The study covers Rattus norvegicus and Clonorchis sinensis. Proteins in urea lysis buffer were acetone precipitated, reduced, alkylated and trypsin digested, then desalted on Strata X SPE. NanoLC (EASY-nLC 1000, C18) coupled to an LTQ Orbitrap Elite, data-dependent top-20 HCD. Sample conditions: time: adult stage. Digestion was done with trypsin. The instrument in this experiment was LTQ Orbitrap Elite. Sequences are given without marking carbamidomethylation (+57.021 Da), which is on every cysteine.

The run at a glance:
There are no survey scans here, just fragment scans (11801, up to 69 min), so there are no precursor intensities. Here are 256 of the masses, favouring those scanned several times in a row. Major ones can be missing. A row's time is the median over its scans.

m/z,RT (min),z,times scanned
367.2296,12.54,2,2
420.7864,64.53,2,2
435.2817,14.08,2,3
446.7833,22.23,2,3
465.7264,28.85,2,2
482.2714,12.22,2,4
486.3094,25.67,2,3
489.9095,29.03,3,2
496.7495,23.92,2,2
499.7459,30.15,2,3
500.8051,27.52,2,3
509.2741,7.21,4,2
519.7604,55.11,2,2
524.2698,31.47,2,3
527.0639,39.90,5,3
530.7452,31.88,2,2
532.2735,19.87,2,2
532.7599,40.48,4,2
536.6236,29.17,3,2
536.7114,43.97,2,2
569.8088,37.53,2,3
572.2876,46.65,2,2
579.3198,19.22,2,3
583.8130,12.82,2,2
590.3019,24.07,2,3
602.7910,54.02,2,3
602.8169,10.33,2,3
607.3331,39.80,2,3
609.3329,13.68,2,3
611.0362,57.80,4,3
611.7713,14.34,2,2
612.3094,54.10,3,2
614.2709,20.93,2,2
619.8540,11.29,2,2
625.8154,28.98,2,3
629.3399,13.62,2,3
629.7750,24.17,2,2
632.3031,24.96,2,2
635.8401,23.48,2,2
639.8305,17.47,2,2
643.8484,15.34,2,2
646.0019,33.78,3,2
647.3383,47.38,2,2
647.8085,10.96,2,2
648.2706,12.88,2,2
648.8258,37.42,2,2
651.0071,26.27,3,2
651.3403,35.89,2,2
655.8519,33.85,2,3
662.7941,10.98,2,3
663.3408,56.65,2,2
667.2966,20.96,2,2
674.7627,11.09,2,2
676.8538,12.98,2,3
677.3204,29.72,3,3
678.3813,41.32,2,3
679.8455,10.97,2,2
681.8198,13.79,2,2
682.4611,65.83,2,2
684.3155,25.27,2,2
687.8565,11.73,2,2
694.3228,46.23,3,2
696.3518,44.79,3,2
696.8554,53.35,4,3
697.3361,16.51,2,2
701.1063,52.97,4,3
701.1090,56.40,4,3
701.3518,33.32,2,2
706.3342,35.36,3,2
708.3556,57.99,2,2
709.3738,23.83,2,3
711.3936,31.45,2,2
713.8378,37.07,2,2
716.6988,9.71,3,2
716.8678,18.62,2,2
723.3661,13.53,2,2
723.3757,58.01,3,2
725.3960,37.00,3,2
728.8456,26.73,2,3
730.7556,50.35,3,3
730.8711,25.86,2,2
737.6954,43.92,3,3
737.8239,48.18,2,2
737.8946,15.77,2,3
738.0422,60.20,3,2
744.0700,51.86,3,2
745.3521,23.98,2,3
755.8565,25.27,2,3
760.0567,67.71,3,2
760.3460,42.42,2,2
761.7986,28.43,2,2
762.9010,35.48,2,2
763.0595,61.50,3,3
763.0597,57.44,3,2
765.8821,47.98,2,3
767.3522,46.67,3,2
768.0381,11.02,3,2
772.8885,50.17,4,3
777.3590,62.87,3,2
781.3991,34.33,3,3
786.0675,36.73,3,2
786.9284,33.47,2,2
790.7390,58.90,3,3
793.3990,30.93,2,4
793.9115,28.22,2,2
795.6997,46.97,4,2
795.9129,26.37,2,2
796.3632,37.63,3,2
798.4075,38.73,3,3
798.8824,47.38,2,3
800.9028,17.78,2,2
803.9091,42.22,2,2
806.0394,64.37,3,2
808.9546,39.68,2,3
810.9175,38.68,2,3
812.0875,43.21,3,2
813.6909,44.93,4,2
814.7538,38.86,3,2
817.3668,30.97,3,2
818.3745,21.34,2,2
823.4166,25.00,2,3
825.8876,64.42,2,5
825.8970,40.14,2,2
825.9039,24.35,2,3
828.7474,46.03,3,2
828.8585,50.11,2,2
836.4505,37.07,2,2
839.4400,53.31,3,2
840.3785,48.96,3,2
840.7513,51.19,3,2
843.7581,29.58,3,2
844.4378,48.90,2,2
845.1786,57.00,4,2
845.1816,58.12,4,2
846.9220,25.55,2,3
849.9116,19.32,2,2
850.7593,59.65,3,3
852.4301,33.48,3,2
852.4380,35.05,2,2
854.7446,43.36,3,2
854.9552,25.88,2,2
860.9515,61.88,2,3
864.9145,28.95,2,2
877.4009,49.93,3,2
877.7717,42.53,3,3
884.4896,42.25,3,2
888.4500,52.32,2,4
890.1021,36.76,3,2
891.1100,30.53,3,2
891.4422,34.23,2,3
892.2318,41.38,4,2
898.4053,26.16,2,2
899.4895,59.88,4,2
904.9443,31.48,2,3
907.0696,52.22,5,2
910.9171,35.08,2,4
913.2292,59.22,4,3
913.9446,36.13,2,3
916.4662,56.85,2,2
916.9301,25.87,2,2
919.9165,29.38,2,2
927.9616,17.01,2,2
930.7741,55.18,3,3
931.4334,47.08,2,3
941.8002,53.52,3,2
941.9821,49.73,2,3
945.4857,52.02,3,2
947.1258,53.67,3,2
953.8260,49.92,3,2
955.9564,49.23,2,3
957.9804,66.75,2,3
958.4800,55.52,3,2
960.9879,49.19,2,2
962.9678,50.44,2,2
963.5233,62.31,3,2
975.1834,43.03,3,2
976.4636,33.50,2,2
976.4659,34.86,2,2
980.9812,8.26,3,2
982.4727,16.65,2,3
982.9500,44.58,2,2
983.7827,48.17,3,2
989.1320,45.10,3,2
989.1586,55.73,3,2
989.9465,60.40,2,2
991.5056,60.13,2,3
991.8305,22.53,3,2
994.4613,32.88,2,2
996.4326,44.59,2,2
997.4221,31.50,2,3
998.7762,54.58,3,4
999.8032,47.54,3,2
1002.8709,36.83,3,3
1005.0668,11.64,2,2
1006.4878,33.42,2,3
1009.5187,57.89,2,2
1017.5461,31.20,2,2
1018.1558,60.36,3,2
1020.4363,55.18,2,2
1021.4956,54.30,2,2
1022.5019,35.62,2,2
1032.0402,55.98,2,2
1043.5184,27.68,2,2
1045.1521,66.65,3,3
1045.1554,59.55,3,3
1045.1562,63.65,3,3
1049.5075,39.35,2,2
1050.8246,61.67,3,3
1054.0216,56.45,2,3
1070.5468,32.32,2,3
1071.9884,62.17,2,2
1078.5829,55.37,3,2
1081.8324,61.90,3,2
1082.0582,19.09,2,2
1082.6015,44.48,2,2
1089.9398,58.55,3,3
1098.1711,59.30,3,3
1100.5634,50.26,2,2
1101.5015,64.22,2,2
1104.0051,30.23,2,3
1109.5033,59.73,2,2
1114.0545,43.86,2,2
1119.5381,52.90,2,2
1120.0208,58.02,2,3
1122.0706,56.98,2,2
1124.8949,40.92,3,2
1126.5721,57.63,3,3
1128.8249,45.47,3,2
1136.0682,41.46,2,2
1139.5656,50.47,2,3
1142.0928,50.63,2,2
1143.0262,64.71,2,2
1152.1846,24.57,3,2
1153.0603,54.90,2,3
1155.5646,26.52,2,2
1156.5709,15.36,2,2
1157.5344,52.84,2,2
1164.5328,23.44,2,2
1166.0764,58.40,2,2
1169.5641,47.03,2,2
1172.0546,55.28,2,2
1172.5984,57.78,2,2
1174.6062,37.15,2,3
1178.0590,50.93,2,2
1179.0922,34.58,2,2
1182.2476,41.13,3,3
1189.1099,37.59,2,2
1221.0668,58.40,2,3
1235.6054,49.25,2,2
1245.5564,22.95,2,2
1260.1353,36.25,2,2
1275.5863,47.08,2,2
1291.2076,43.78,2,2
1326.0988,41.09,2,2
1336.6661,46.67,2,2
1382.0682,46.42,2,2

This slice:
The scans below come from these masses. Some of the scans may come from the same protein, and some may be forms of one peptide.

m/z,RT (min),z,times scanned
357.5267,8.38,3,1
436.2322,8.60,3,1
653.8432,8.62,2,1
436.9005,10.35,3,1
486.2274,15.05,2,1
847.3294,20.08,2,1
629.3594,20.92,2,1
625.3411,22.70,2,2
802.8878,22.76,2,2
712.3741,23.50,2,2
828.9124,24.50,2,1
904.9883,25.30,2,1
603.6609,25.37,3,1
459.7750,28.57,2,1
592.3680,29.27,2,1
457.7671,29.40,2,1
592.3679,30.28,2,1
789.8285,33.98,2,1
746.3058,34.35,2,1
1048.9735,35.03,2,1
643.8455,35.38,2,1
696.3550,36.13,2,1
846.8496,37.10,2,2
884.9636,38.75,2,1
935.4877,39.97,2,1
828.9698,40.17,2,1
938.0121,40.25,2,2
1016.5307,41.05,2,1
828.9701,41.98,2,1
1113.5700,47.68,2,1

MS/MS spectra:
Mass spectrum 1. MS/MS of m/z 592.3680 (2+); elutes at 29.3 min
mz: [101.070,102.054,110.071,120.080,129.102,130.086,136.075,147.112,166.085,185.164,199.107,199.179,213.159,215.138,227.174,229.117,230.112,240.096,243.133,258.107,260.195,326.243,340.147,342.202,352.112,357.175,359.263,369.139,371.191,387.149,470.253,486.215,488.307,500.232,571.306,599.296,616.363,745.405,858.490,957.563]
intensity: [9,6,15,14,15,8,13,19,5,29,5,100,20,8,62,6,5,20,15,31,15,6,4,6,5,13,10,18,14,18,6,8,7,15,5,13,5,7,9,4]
Proposed peptide: LLVLEQEVLK
Estimated confidence: almost certain
What each peak is: y1 at 147.11; y2 at 260.20; y3 at 359.26; y4 at 488.31; y5 at 616.36; y6 at 745.41; y7 at 858.49; y8 at 957.56; b2 at 227.17; b3 at 326.24; y1-H2O at 129.10; y1-NH3 at 130.09; a2 at 199.18; int. LV-CO at 185.16; int. LV at 213.16; int. LE-CO at 215.14; int. EV at 229.12; int. EQ-CO at 230.11; int. EQ-H2O at 240.10; int. LE at 243.13; int. EQ at 258.11; int. VLE at 342.20; int. QEV at 357.18; int. EQE-H2O at 369.14; int. LEQ at 371.19; int. EQE at 387.15; int. EQEV at 486.22; int. LEQE at 500.23; immonium Q at 101.07; immonium E at 102.05

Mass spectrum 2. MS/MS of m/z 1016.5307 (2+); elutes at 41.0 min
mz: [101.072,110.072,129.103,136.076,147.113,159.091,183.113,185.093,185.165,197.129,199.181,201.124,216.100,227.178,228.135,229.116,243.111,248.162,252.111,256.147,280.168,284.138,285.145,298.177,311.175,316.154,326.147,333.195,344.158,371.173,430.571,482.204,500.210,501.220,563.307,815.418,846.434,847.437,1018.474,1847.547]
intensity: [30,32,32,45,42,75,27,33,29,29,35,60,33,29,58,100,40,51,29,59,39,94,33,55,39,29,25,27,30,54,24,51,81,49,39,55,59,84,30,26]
Proposed peptide: LDLSSNQLTTLPWSEVTK
Estimated confidence: highly likely
What each peak is: y1 at 147.11; y2 at 248.16; y5 at 563.31; y7 at 846.43; b2 at 229.12; y1-H2O at 129.10; a2 at 201.12; int. PWS at 371.17; immonium Q at 101.07; immonium W at 159.09

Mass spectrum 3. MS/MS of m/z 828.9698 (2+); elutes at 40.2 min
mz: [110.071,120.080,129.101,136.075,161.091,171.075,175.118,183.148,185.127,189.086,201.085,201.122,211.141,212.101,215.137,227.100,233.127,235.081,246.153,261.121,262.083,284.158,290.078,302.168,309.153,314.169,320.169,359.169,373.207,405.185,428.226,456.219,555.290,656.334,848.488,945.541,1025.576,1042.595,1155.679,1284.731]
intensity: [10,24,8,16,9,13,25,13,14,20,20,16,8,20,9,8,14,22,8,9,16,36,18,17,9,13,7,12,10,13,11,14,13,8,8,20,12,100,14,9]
Proposed peptide: TSLAELPPNFVTVLR
Estimated confidence: almost certain
What each peak is: y1 at 175.12; y7 at 848.49; y8 at 945.54; y9 at 1042.60; y10 at 1155.68; y11 at 1284.73; b2 at 189.09; b3 at 302.17; b4 at 373.21; y9-NH3 at 1025.58; b2-H2O at 171.08; b3-H2O at 284.16; a2 at 161.09; int. LP-CO at 183.15; int. LA at 185.13; int. AE at 201.09; int. SL at 201.12; int. LP at 211.14; int. PN at 212.10; int. PPN at 309.15; int. LAE at 314.17; int. PNF at 359.17; int. PPNF at 456.22; int. PPNFV at 555.29; int. PPNFVT at 656.33; immonium F at 120.08

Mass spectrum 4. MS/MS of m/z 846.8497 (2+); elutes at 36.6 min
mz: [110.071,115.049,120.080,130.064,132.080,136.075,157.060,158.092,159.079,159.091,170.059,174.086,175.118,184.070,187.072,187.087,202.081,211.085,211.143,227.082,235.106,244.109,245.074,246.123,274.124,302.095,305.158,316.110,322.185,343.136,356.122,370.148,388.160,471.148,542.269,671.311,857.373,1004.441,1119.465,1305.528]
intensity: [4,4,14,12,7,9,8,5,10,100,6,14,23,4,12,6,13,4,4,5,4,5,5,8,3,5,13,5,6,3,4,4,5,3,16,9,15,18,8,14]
Proposed peptide: NSWGEDFGEEGYFR
Estimated confidence: almost certain
What each peak is: y1 at 175.12; y2 at 322.19; y4 at 542.27; y5 at 671.31; y7 at 857.37; y8 at 1004.44; y9 at 1119.47; y11 at 1305.53; b2 at 202.08; b3 at 388.16; y1-NH3 at 158.09; y2-NH3 at 305.16; b2-H2O at 184.07; b3-H2O at 370.15; a2 at 174.09; int. GE at 187.07; int. ED at 245.07; int. GED at 302.10; int. GEE at 316.11; immonium F at 120.08; immonium Y at 136.08; immonium W at 159.09

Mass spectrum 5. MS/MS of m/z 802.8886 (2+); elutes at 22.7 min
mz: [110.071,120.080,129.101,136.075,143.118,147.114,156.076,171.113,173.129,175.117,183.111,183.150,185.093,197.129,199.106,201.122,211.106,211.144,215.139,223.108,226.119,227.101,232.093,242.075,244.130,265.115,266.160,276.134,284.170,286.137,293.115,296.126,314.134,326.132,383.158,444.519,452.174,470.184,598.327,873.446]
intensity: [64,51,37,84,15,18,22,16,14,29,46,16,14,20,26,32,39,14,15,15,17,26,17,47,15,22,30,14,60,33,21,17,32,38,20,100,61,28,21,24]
Proposed peptide: [-17.0265]-QVDGSYVFQGGSIHK
Estimated confidence: almost certain
What each peak is: y1 at 147.11; y2 at 284.17; y6 at 598.33; y8 at 873.45; b2 at 211.11; b3 at 326.13; b4 at 383.16; b5 at 470.18; y1-H2O at 129.10; y2-H2O at 266.16; b5-H2O at 452.17; a2 at 183.11; int. SI-CO at 173.13; int. SI at 201.12; int. FQ at 276.13; immonium H at 110.07; immonium F at 120.08; immonium Y at 136.08

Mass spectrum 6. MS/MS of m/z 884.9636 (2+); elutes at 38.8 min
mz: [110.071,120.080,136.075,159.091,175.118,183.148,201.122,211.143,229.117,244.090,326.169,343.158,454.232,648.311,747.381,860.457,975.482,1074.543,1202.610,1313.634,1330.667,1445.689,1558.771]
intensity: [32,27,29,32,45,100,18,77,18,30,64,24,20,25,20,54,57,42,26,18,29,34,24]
Proposed peptide: LPLDQQVDIVNEVMR
Estimated confidence: almost certain
What each peak is: y1 at 175.12; y5 at 648.31; y6 at 747.38; y7 at 860.46; y8 at 975.48; y9 at 1074.54; y10 at 1202.61; y11 at 1330.67; y12 at 1445.69; y13 at 1558.77; b2 at 211.14; y11-NH3 at 1313.63; a2 at 183.15; int. LD-CO at 201.12; int. LD at 229.12; int. DQ at 244.09; int. PLD at 326.17; int. QVD at 343.16

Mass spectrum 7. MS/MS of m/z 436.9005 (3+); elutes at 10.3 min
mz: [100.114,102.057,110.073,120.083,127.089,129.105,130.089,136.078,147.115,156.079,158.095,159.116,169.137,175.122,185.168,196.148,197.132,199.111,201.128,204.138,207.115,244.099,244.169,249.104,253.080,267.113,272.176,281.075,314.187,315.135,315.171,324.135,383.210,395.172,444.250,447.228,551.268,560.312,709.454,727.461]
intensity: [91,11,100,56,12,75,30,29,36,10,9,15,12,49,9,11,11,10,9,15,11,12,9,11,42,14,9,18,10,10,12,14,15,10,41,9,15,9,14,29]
Proposed peptide: EHGAVGPVLDQGK selected as M+2
Estimated confidence: almost certain
What each peak is: y1 at 147.12; y2 at 204.14; y4 at 447.23; y5 at 560.31; b2 at 267.11; b3 at 324.14; b4 at 395.17; b6 at 551.27; y1-H2O at 129.11; y1-NH3 at 130.09; y3-H2O at 314.19; y3-NH3 at 315.17; b2-H2O at 249.10; a1 at 102.06; immonium H at 110.07

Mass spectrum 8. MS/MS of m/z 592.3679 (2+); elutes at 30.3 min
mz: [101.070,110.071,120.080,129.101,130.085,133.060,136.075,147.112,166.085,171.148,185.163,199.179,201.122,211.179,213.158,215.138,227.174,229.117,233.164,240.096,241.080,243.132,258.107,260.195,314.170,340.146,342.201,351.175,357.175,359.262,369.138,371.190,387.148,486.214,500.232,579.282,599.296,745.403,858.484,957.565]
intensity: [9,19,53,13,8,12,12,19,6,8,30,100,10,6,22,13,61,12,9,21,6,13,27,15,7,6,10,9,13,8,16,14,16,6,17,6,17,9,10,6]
The same precursor as scan 1. Shared peaks include that scan's b2, y1, y2, y3, y6 and y7.
Proposed peptide: LLVLEQEVLK
Estimated confidence: almost certain
What each peak is: y1 at 147.11; y2 at 260.20; y3 at 359.26; y6 at 745.40; y7 at 858.48; b2 at 227.17; y1-H2O at 129.10; y1-NH3 at 130.09; a2 at 199.18; int. VLE at 342.20; int. QEV at 357.18; int. EQE-H2O at 369.14; int. LEQ at 371.19; int. EQE at 387.15; int. EQEV at 486.21; int. LEQE at 500.23; immonium Q at 101.07

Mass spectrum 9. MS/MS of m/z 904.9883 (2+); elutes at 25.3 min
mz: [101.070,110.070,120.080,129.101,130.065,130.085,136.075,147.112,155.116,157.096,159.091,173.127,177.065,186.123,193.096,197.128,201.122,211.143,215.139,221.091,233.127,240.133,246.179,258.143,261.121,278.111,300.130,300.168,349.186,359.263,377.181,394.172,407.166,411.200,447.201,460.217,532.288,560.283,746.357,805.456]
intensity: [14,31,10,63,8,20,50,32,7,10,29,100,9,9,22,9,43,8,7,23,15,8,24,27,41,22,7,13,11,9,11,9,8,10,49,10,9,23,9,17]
Proposed peptide: TVGYGVQNGKPYWIVK
Estimated confidence: highly likely
What each peak is: y1 at 147.11; y2 at 246.18; y3 at 359.26; y6 at 805.46; b2 at 201.12; b3 at 258.14; y1-H2O at 129.10; y1-NH3 at 130.09; b3-H2O at 240.13; b5-H2O at 460.22; a2 at 173.13; int. VG at 157.10; int. GK at 186.12; int. GY-CO at 193.10; int. GY at 221.09; int. PY-CO at 233.13; int. PY at 261.12; int. GYG at 278.11; int. QNG at 300.13; int. WI at 300.17; int. VGYG at 377.18; int. PYW at 447.20; int. PYWI at 560.28; immonium Q at 101.07; immonium Y at 136.08; immonium W at 159.09

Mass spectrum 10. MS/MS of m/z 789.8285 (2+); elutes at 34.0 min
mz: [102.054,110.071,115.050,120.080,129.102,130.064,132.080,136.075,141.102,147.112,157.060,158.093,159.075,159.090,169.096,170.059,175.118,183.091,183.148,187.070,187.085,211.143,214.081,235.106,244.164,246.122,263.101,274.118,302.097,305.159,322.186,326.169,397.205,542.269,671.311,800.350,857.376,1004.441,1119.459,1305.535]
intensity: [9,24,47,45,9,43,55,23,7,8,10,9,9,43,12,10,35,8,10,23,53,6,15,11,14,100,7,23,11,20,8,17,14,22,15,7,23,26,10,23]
Compared with scan 4, this peptide measures about 114.04 Da lighter. Recurring here: scan 4's y1, y2, y4, y5, y7, y8, y9 and y11. Shifted by that mass: scan 4's b3 to 274.12 (b2 here).
Proposed peptide: SWGEDFGEEGYFR
Estimated confidence: almost certain
What each peak is: y1 at 175.12; y2 at 322.19; y4 at 542.27; y5 at 671.31; y6 at 800.35; y7 at 857.38; y8 at 1004.44; y9 at 1119.46; y11 at 1305.54; b2 at 274.12; y1-NH3 at 158.09; y2-NH3 at 305.16; a2 at 246.12; int. GE-CO at 159.08; int. GE at 187.07; int. DF-CO at 235.11; int. DF at 263.10; int. GED at 302.10; immonium E at 102.05; immonium F at 120.08; immonium Y at 136.08; immonium W at 159.09

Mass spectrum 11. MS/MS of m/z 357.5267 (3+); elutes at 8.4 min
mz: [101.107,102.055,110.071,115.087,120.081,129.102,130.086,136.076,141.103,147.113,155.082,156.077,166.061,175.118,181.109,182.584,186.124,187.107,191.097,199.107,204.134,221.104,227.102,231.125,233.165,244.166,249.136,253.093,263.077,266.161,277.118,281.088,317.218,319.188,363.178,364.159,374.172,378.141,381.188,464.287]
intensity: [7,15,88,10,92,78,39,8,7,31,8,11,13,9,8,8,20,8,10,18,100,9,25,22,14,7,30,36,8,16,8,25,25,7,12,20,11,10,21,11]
Proposed peptide: KHDPEFLGK
Estimated confidence: almost certain
What each peak is: y1 at 147.11; y2 at 204.13; y3 at 317.22; y4 at 464.29; b2 at 266.16; b3 at 381.19; b3++ at 191.10; y1-H2O at 129.10; y1-NH3 at 130.09; y2-H2O at 186.12; y2-NH3 at 187.11; b2-NH3 at 249.14; b3-H2O at 363.18; b3-NH3 at 364.16; b3-NH3++ at 182.58; a1 at 101.11; int. PE-CO at 199.11; int. PE at 227.10; int. HD at 253.09; int. EF at 277.12; int. PEF at 374.17; immonium E at 102.06; immonium H at 110.07; immonium F at 120.08

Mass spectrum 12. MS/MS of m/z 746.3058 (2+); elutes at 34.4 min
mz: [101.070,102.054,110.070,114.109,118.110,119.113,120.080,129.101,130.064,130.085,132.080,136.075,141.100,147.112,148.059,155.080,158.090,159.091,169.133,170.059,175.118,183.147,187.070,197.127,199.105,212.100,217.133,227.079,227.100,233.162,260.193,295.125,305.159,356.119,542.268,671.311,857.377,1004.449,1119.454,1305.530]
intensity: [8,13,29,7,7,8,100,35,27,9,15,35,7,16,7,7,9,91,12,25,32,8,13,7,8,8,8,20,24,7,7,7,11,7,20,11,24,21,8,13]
Against scan 10, this peptide measures about 87.05 Da lighter. Shared peaks include scan 10's y1, y4, y5, y7, y8, y9 and y11.
Proposed peptide: WGEDFGEEGYFR
Estimated confidence: almost certain
What each peak is: y1 at 175.12; y4 at 542.27; y5 at 671.31; y7 at 857.38; y8 at 1004.45; y9 at 1119.45; y11 at 1305.53; y1-NH3 at 158.09; y2-NH3 at 305.16; int. GE at 187.07; immonium E at 102.05; immonium F at 120.08; immonium Y at 136.08; immonium W at 159.09

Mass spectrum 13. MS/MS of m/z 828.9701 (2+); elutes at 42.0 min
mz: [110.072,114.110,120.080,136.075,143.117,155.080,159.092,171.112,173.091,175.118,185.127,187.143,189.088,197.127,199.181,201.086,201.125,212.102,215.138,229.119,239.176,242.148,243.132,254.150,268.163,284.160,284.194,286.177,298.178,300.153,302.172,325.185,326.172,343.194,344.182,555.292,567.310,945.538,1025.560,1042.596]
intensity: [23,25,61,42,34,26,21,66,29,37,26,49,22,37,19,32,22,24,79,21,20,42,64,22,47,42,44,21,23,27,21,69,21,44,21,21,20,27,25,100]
Same precursor as scan 3, but 2 min later. The peaks in common include scan 3's b2, b3, y1, y8 and y9.
Proposed peptide: TSLAELPPNFVTVLR
Estimated confidence: highly likely
What each peak is: y1 at 175.12; y8 at 945.54; y9 at 1042.60; b2 at 189.09; b3 at 302.17; y9-NH3 at 1025.56; b3-H2O at 284.16; int. PPNFV at 555.29; immonium F at 120.08

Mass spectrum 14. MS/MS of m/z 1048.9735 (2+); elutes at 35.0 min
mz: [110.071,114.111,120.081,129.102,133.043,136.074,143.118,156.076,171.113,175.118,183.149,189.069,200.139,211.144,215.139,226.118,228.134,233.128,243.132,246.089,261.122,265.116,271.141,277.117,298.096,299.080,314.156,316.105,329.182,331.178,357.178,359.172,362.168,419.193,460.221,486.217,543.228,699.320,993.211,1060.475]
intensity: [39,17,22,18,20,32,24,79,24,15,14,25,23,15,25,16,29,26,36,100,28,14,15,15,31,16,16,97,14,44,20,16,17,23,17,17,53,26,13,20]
Proposed peptide: MGGLELASDYPYTGVGGICH
Estimated confidence: highly likely
What each peak is: y1 at 156.08; y2 at 316.11; y5 at 543.23; y7 at 699.32; y10 at 1060.48; b2 at 189.07; b3 at 246.09; b4 at 359.17; y2-H2O at 298.10; a4 at 331.18; int. GL-CO at 143.12; int. GL at 171.11; int. LE-CO at 215.14; int. GGL at 228.13; int. YP-CO at 233.13; int. LE at 243.13; int. YP at 261.12; int. YT at 265.12; int. GVGG at 271.14; int. PYT at 362.17; immonium H at 110.07; immonium C(cam) at 133.04; immonium Y at 136.07

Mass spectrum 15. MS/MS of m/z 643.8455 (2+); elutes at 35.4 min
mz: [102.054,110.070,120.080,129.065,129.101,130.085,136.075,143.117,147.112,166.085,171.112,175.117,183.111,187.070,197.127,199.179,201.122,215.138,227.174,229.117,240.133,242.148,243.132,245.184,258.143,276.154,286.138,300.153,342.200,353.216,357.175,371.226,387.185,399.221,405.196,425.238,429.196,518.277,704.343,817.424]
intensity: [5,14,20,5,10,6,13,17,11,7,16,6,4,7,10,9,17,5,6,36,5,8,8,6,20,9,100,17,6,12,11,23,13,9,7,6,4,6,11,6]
Proposed peptide: AGLDLLGEIEEK
Estimated confidence: almost certain
What each peak is: y1 at 147.11; y2 at 276.15; y3 at 405.20; y4 at 518.28; y6 at 704.34; y7 at 817.42; b2 at 129.07; b3 at 242.15; b4 at 357.18; y1-H2O at 129.10; y1-NH3 at 130.09; y2-H2O at 258.14; y3-H2O at 387.19; int. GLD at 286.14; int. LGE at 300.15; int. LDL at 342.20; int. GLDL at 399.22; int. GEIE at 429.20; immonium E at 102.05

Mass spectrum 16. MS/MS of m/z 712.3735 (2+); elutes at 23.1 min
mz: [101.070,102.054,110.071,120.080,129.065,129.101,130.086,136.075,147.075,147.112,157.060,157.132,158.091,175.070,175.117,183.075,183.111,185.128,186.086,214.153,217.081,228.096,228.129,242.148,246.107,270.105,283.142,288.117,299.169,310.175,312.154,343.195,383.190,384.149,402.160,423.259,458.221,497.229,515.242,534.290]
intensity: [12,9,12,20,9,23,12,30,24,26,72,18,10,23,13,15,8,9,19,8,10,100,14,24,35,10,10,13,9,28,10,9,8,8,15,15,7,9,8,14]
Proposed peptide: SSALNADTLQLYK
Estimated confidence: more likely than not
What each peak is: y1 at 147.11; y2 at 310.18; y3 at 423.26; b2 at 175.07; b3 at 246.11; y1-H2O at 129.10; y1-NH3 at 130.09; y4-NH3 at 534.29; b2-H2O at 157.06; b3-H2O at 228.10; a2 at 147.08; int. AL-CO at 157.13; int. NA-CO at 158.09; int. AL at 185.13; int. NA at 186.09; int. LQ-CO at 214.15; int. DT at 217.08; int. LQ at 242.15; int. ADT-H2O at 270.11; int. ADT at 288.12; int. ALN at 299.17; int. TLQ at 343.20; int. NADT at 402.16; int. DTLQ at 458.22; immonium Q at 101.07; immonium Y at 136.08

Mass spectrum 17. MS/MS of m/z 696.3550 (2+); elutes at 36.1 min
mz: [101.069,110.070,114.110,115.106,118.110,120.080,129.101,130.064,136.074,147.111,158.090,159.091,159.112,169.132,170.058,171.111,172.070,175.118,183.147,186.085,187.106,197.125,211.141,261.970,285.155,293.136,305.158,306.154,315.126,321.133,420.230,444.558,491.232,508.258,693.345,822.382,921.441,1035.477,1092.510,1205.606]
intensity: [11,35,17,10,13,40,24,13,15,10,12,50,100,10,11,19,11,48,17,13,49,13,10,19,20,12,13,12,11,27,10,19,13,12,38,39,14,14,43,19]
Proposed peptide: SVIGNVEGQWFR
Estimated confidence: almost certain
What each peak is: y1 at 175.12; y3 at 508.26; y5 at 693.35; y6 at 822.38; y7 at 921.44; y8 at 1035.48; y9 at 1092.51; y10 at 1205.61; b2 at 187.11; y1-NH3 at 158.09; y2-NH3 at 305.16; y3-NH3 at 491.23; a2 at 159.11; int. IG at 171.11; int. GN at 172.07; int. GQ at 186.09; int. IGN at 285.16; int. EGQ at 315.13; immonium Q at 101.07; immonium F at 120.08; immonium W at 159.09

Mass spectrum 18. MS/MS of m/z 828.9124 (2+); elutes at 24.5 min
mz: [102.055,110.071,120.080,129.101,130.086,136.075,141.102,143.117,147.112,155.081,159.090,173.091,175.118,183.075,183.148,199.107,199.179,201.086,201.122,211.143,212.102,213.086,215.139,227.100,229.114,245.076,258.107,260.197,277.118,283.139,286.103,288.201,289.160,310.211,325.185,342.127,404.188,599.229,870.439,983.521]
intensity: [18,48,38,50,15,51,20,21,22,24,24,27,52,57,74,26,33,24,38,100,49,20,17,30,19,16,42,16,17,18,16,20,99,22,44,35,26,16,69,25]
Proposed peptide: EAGLSTDLPNLAAN[+0.9840]GGR
Estimated confidence: more likely than not
What each peak is: y1 at 175.12; y3 at 289.16; y4 at 404.19; y9 at 870.44; y10 at 983.52; b2 at 201.09; b3 at 258.11; b2-H2O at 183.08; a1 at 102.06; a2 at 173.09; int. LPN at 325.19

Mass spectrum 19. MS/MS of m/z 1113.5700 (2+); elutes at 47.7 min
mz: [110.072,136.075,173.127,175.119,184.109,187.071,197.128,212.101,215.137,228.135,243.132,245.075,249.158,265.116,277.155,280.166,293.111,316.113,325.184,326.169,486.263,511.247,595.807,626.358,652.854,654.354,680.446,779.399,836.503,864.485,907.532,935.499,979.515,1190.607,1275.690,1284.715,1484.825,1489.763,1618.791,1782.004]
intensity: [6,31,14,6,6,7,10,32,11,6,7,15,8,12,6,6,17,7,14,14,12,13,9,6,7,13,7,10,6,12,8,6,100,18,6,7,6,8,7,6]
Proposed peptide: TVERPAPLDPNLADELYELA
Estimated confidence: highly likely
What each peak is: b4 at 486.26; b6 at 654.35; b8 at 864.49; b9 at 979.52; b11 at 1190.61; b11++ at 595.81; b14 at 1489.76; b15 at 1618.79; a2 at 173.13; a6 at 626.36; int. PN-CO at 184.11; int. AD at 187.07; int. PN at 212.10; int. EL-CO at 215.14; int. NL at 228.14; int. EL at 243.13; int. DE at 245.08; int. LY-CO at 249.16; int. YE-CO at 265.12; int. LY at 277.16; int. YE at 293.11; int. ADE at 316.11; int. PNL at 325.18; int. PLD at 326.17; int. PNLAD at 511.25; immonium Y at 136.08

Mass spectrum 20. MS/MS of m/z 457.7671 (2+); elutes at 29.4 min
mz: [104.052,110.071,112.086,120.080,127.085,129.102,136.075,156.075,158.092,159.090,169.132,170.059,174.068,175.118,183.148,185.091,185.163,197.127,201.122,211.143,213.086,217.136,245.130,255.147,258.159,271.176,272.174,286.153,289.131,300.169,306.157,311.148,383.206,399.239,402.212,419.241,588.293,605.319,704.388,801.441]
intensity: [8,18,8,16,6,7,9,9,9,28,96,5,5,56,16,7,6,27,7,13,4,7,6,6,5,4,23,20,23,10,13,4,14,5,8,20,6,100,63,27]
Proposed peptide: IPVWIMR
Estimated confidence: almost certain
What each peak is: y1 at 175.12; y2 at 306.16; y3 at 419.24; y4 at 605.32; y5 at 704.39; y6 at 801.44; b2 at 211.14; y1-NH3 at 158.09; y2-NH3 at 289.13; y3-NH3 at 402.21; y4-NH3 at 588.29; a2 at 183.15; int. PV-CO at 169.13; int. PV at 197.13; int. IM-CO at 217.14; int. IM at 245.13; int. VW-CO at 258.16; int. WI-CO at 272.17; int. VW at 286.15; int. WI at 300.17; int. PVW at 383.21; int. VWI at 399.24; immonium M at 104.05; immonium R-NH3 at 112.09; immonium W at 159.09

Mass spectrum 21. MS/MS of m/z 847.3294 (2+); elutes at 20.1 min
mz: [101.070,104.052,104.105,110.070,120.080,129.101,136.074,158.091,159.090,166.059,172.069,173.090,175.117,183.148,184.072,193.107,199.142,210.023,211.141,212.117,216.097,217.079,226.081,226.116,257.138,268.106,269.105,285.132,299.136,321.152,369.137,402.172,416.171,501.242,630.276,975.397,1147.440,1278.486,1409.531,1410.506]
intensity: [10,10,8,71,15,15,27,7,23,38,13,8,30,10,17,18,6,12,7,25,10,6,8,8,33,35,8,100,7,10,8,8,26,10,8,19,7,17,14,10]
Proposed peptide: FHMMGDSEEEYYR
Estimated confidence: almost certain
What each peak is: y1 at 175.12; y3 at 501.24; y4 at 630.28; y7 at 975.40; y9 at 1147.44; y10 at 1278.49; y11 at 1409.53; b2 at 285.13; b3 at 416.17; y1-NH3 at 158.09; y2-NH3 at 321.15; a2 at 257.14; int. SE at 217.08; int. HM at 269.11; immonium M at 104.05; immonium H at 110.07; immonium F at 120.08; immonium Y at 136.07

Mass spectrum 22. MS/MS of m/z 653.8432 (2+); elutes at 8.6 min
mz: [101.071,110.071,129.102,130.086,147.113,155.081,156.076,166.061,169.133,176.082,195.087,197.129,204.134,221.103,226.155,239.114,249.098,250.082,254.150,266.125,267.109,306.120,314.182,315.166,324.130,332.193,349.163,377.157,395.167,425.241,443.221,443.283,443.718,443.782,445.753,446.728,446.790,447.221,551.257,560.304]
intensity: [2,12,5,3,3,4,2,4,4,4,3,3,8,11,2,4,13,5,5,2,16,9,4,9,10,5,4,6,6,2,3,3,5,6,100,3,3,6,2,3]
Proposed peptide: EHGAVGPVLDQGK
Estimated confidence: almost certain
What each peak is: y1 at 147.11; y2 at 204.13; y3 at 332.19; y4 at 447.22; y5 at 560.30; b2 at 267.11; b3 at 324.13; b4 at 395.17; b6 at 551.26; y1-H2O at 129.10; y1-NH3 at 130.09; y3-H2O at 314.18; y3-NH3 at 315.17; b2-H2O at 249.10; b3-H2O at 306.12; b4-H2O at 377.16; a2 at 239.11; int. VGP at 254.15; int. HGA at 266.13; int. PVLD at 425.24; immonium Q at 101.07; immonium H at 110.07

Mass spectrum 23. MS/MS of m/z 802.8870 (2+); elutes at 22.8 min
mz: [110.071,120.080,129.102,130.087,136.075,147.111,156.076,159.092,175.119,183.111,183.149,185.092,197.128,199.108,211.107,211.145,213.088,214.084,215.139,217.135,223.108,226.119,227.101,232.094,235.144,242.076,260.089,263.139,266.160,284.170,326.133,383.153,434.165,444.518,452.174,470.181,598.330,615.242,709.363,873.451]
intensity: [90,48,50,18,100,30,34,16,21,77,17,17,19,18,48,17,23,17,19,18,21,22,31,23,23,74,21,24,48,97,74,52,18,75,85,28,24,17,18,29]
Same precursor as scan 5 and at about the same time. The peaks in common include scan 5's b2, b3, b4, b5, y1, y2, y6 and y8.
Proposed peptide: [-17.0265]-QVDGSYVFQGGSIHK
Estimated confidence: almost certain
What each peak is: y1 at 147.11; y2 at 284.17; y6 at 598.33; y8 at 873.45; b2 at 211.11; b3 at 326.13; b4 at 383.15; b5 at 470.18; y1-H2O at 129.10; y1-NH3 at 130.09; y2-H2O at 266.16; y7-NH3 at 709.36; b5-H2O at 452.17; b6-H2O at 615.24; a2 at 183.11; int. YV-CO at 235.14; int. DGS-H2O at 242.08; int. DGS at 260.09; int. YV at 263.14; immonium H at 110.07; immonium F at 120.08; immonium Y at 136.08

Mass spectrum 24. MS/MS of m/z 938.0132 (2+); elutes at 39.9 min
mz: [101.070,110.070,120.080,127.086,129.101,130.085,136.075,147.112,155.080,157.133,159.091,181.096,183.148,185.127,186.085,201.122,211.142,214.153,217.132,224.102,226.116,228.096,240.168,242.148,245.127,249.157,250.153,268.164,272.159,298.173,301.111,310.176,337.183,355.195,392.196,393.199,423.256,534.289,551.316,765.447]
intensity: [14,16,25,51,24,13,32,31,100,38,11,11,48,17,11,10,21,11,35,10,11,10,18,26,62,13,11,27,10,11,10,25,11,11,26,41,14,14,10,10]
Proposed peptide: AIGPLSSALNADTLQLYK
Estimated confidence: highly likely
What each peak is: y1 at 147.11; y2 at 310.18; y3 at 423.26; y4 at 551.32; y6 at 765.45; b2 at 185.13; b3 at 242.15; y1-H2O at 129.10; y1-NH3 at 130.09; y4-NH3 at 534.29; a2 at 157.13; a3 at 214.15; int. IGP at 268.16; int. SAL at 272.16; int. PLS at 298.17; int. NAD at 301.11; int. GPLS at 355.20; immonium Q at 101.07; immonium Y at 136.08

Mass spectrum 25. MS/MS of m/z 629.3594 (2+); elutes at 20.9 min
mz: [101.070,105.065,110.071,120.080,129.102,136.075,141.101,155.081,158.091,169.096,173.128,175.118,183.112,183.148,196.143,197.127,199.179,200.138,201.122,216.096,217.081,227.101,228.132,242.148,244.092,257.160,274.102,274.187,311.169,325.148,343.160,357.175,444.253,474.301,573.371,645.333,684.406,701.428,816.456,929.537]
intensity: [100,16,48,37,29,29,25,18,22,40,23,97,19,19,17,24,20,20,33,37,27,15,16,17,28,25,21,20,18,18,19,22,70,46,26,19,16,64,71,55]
Proposed peptide: LSQLDQVSLVR
Estimated confidence: almost certain
What each peak is: y1 at 175.12; y2 at 274.19; y4 at 474.30; y5 at 573.37; y6 at 701.43; y7 at 816.46; y8 at 929.54; b2 at 201.12; y1-NH3 at 158.09; y2-NH3 at 257.16; y6-NH3 at 684.41; b2-H2O at 183.11; b3-H2O at 311.17; a2 at 173.13; int. QV-CO at 200.14; int. SQ at 216.10; int. QV at 228.13; int. QL at 242.15; int. DQ at 244.09; int. DQV at 343.16; int. QLD at 357.18; immonium Q at 101.07

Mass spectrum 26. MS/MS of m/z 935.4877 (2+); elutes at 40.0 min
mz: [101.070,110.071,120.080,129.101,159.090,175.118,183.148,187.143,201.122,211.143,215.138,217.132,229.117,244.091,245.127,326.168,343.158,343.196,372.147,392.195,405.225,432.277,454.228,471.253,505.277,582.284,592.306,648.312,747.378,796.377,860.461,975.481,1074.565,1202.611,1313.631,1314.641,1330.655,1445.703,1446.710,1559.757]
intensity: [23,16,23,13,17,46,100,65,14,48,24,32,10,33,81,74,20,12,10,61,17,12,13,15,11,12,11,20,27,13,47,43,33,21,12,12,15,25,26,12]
Relative to scan 6, this peptide measures about 101.05 Da heavier. Shared peaks include that scan's y1, y5, y6, y7, y8, y9, y10 and y12.
Proposed peptide: TLPLDQQVDIVNEVMR
Estimated confidence: almost certain
What each peak is: y1 at 175.12; y3 at 405.23; y5 at 648.31; y6 at 747.38; y7 at 860.46; y8 at 975.48; y9 at 1074.57; y10 at 1202.61; y12 at 1445.70; b2 at 215.14; y11-NH3 at 1313.63; a2 at 187.14; int. PLD at 326.17; int. QVD at 343.16; int. DQQ at 372.15; int. PLDQ at 454.23; int. PLDQQ at 582.28; immonium Q at 101.07; y11-NH3 isotope at 1314.64; y12 isotope at 1446.71

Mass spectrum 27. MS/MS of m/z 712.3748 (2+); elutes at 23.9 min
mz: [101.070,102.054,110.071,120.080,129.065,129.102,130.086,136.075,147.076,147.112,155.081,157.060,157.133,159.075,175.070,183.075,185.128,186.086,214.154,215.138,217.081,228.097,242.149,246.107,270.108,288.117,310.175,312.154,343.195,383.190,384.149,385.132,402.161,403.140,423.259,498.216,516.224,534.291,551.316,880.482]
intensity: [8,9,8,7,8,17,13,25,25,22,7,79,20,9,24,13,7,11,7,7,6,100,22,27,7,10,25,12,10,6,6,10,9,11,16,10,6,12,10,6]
Compared with scan 24, the neutral mass is about 451.28 Da lighter. Shared peaks include that scan's y1, y2, y3 and y4.
Proposed peptide: SSALNADTLQLYK
Estimated confidence: almost certain
What each peak is: y1 at 147.11; y2 at 310.18; y3 at 423.26; y4 at 551.32; y7 at 880.48; b2 at 175.07; b3 at 246.11; y1-H2O at 129.10; y1-NH3 at 130.09; y4-NH3 at 534.29; b2-H2O at 157.06; b3-H2O at 228.10; a2 at 147.08; int. AL-CO at 157.13; int. SA at 159.08; int. AL at 185.13; int. NA at 186.09; int. LQ-CO at 214.15; int. TL at 215.14; int. DT at 217.08; int. LQ at 242.15; int. ADT-H2O at 270.11; int. ADT at 288.12; int. TLQ at 343.20; int. NADT at 402.16; immonium Q at 101.07; immonium Y at 136.08

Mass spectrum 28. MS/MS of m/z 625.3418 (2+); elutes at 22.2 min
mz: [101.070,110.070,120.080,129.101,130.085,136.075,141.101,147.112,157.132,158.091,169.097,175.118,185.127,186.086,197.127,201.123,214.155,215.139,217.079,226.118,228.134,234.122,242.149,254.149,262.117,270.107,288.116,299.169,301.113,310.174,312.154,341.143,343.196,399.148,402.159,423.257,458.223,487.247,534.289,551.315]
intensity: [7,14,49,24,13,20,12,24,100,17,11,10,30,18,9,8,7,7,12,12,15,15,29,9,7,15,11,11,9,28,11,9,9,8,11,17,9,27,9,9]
Against scan 27, this peptide measures about 174.07 Da lighter. Shared peaks include scan 27's y1, y2, y3 and y4.
Proposed peptide: ALNADTLQLYK
Estimated confidence: almost certain
What each peak is: y1 at 147.11; y2 at 310.17; y3 at 423.26; y4 at 551.32; b2 at 185.13; b3 at 299.17; y1-H2O at 129.10; y1-NH3 at 130.09; y4-NH3 at 534.29; a2 at 157.13; int. ADT-H2O at 270.11; int. ADT at 288.12; int. NAD at 301.11; int. TLQ at 343.20; int. NADT at 402.16; int. DTLQ at 458.22; immonium Q at 101.07; immonium Y at 136.08

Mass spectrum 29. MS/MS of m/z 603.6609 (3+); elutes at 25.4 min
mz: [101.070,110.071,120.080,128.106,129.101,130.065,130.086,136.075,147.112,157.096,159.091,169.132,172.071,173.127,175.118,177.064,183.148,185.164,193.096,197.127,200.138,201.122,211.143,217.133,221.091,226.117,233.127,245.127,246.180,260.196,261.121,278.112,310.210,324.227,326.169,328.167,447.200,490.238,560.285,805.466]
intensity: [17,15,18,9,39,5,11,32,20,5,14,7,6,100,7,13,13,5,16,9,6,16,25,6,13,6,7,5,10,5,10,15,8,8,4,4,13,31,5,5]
Same neutral mass as scan 9, at another charge and at about the same time. The peaks in common include that scan's b2, y1, y2 and y6.
Proposed peptide: TVGYGVQNGKPYWIVK
Estimated confidence: more likely than not
What each peak is: y1 at 147.11; y2 at 246.18; y6 at 805.47; b2 at 201.12; y1-H2O at 129.10; y1-NH3 at 130.09; a2 at 173.13; int. GYG at 278.11; int. PYW at 447.20; int. PYWI at 560.29; immonium Q at 101.07; immonium Y at 136.08; immonium W at 159.09

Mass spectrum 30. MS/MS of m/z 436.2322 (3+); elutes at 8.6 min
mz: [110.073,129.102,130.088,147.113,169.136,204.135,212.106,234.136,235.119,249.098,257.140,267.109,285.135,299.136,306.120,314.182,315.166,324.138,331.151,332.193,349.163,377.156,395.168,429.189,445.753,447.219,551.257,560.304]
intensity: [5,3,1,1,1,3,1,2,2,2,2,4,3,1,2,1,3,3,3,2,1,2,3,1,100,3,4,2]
The same neutral mass as scan 22, in a different charge state and at about the same time. The peaks in common include that scan's b2, b4, b6, y1, y2, y3, y4 and y5.
Proposed peptide: EHGAVGPVLDQGK
Estimated confidence: highly likely
What each peak is: y1 at 147.11; y2 at 204.14; y3 at 332.19; y4 at 447.22; y5 at 560.30; b2 at 267.11; b4 at 395.17; b6 at 551.26; y1-H2O at 129.10; y1-NH3 at 130.09; y3-H2O at 314.18; y3-NH3 at 315.17; b2-H2O at 249.10; b3-H2O at 306.12; b4-H2O at 377.16; immonium H at 110.07

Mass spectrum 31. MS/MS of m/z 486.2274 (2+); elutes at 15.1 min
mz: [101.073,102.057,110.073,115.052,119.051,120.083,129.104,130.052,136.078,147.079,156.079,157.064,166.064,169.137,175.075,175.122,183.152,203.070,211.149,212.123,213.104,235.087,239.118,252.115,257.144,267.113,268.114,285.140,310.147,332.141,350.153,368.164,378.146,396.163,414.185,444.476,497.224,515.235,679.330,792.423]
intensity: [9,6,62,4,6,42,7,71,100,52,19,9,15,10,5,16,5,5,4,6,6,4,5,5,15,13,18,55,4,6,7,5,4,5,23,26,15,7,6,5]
Proposed peptide: no confident match

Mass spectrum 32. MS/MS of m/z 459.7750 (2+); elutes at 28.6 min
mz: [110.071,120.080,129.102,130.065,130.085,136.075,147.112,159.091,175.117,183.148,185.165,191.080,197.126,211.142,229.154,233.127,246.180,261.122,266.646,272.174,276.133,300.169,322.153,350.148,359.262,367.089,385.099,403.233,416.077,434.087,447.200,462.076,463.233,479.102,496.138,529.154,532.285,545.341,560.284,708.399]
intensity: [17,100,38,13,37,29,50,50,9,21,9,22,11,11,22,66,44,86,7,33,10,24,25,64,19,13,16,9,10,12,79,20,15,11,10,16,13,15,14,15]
Proposed peptide: IPYWIVK
Estimated confidence: about even
Other possibilities: LPYWIVK, less likely
What each peak is for the leading candidate: y1 at 147.11; y2 at 246.18; y3 at 359.26; y4 at 545.34; y5 at 708.40; y6++ at 403.23; b2 at 211.14; b4 at 560.28; y1-H2O at 129.10; y1-NH3 at 130.09; y2-NH3 at 229.15; a2 at 183.15; a4 at 532.29; int. PYW at 447.20; int. YWI at 463.23; immonium Y at 136.08; immonium W at 159.09

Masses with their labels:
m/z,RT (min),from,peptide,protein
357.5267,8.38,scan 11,KHDPEFLGK,glutathione transferase (O97096)
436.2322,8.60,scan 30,EHGAVGPVLDQGK,Cystein protease (Q9NJW0)
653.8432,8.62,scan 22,EHGAVGPVLDQGK,Cystein protease (Q9NJW0)
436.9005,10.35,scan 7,EHGAVGPVLDQGK selected as M+2,Cystein protease (Q9NJW0)
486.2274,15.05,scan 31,unlabelled,-
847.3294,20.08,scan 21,FHMMGDSEEEYYR,glutathione transferase (O97096)
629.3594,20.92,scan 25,LSQLDQVSLVR,Uncharacterized protein (A0A8T1M5X9)
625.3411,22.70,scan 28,ALNADTLQLYK,Cystein protease (Q9NJW0)
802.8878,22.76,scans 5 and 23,[-17.0265]-QVDGSYVFQGGSIHK,Rab GDP dissociation inhibitor (A0A8T1MM09)
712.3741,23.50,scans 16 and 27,SSALNADTLQLYK,Cystein protease (Q9NJW0)
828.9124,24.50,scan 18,EAGLSTDLPNLAAN[+0.9840]GGR (uncertain),"Uridine phosphorylase (G7YA24), if the peptide is right"
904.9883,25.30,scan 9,TVGYGVQNGKPYWIVK,Cystein protease (Q9NJW0)
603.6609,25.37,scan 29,TVGYGVQNGKPYWIVK (uncertain),"Cystein protease (Q9NJW0), if the peptide is right"
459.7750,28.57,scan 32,IPYWIVK (I or L uncertain),a variant or close relative of Cystein protease (Q9NJW0)
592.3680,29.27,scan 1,LLVLEQEVLK,glutathione transferase (O97096)
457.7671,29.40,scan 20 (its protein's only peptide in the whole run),IPVWIMR,Uroporphyrinogen decarboxylase (A0A8T1M5V7) (rests on one peptide)
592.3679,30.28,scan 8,LLVLEQEVLK,glutathione transferase (O97096)
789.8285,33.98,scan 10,SWGEDFGEEGYFR,Cystein protease (Q9NJW0)
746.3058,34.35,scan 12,WGEDFGEEGYFR,Cystein protease (Q9NJW0)
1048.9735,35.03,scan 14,MGGLELASDYPYTGVGGICH,Cystein protease (Q9NJW0)
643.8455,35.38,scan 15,AGLDLLGEIEEK,Rab GDP dissociation inhibitor (A0A8T1MM09)
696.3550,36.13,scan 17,SVIGNVEGQWFR,a variant or close relative of Cystein protease (Q9NJW0)
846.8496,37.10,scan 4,NSWGEDFGEEGYFR,Cystein protease (Q9NJW0)
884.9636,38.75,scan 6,LPLDQQVDIVNEVMR,Tegument antigen (G7YAJ7)
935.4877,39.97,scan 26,TLPLDQQVDIVNEVMR,Tegument antigen (G7YAJ7)
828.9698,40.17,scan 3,TSLAELPPNFVTVLR,Uncharacterized protein (A0A8T1M5X9)
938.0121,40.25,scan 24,AIGPLSSALNADTLQLYK,Cystein protease (Q9NJW0)
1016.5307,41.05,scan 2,LDLSSNQLTTLPWSEVTK,Uncharacterized protein (A0A8T1M5X9)
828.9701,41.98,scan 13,TSLAELPPNFVTVLR,Uncharacterized protein (A0A8T1M5X9)
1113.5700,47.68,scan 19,TVERPAPLDPNLADELYELA,Uridine phosphorylase (G7YA24)

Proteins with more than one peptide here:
- Scans 1, 8, 11 and 21: 3 peptides of glutathione transferase (CSKR_106968, O97096). These scans cover residues 83-95, 173-181 and 186-195 of its 212 residues.
- Scans 2, 3, 13 and 25: 3 peptides of Uncharacterized protein (CSKR_104209, A0A8T1M5X9). These scans cover residues 154-179 and 184-201 of its 431 residues.
- Scans 4, 7, 9, 10, 12, 14, 17, 22, 24, 27, 28, 30 and 32: 11 peptides of Cystein protease (Q9NJW0) or of its close relatives. Scans 16 and 29 may belong here too.
- Scans 5, 15 and 23: 2 peptides of Rab GDP dissociation inhibitor (CSKR_109568, A0A8T1MM09). These scans cover residues 103-117 and 373-384 of its 453 residues.
- Scans 6 and 26: 2 peptides of Tegument antigen (CLF_103886, G7YAJ7). These scans cover residues 95-110 of its 175 residues.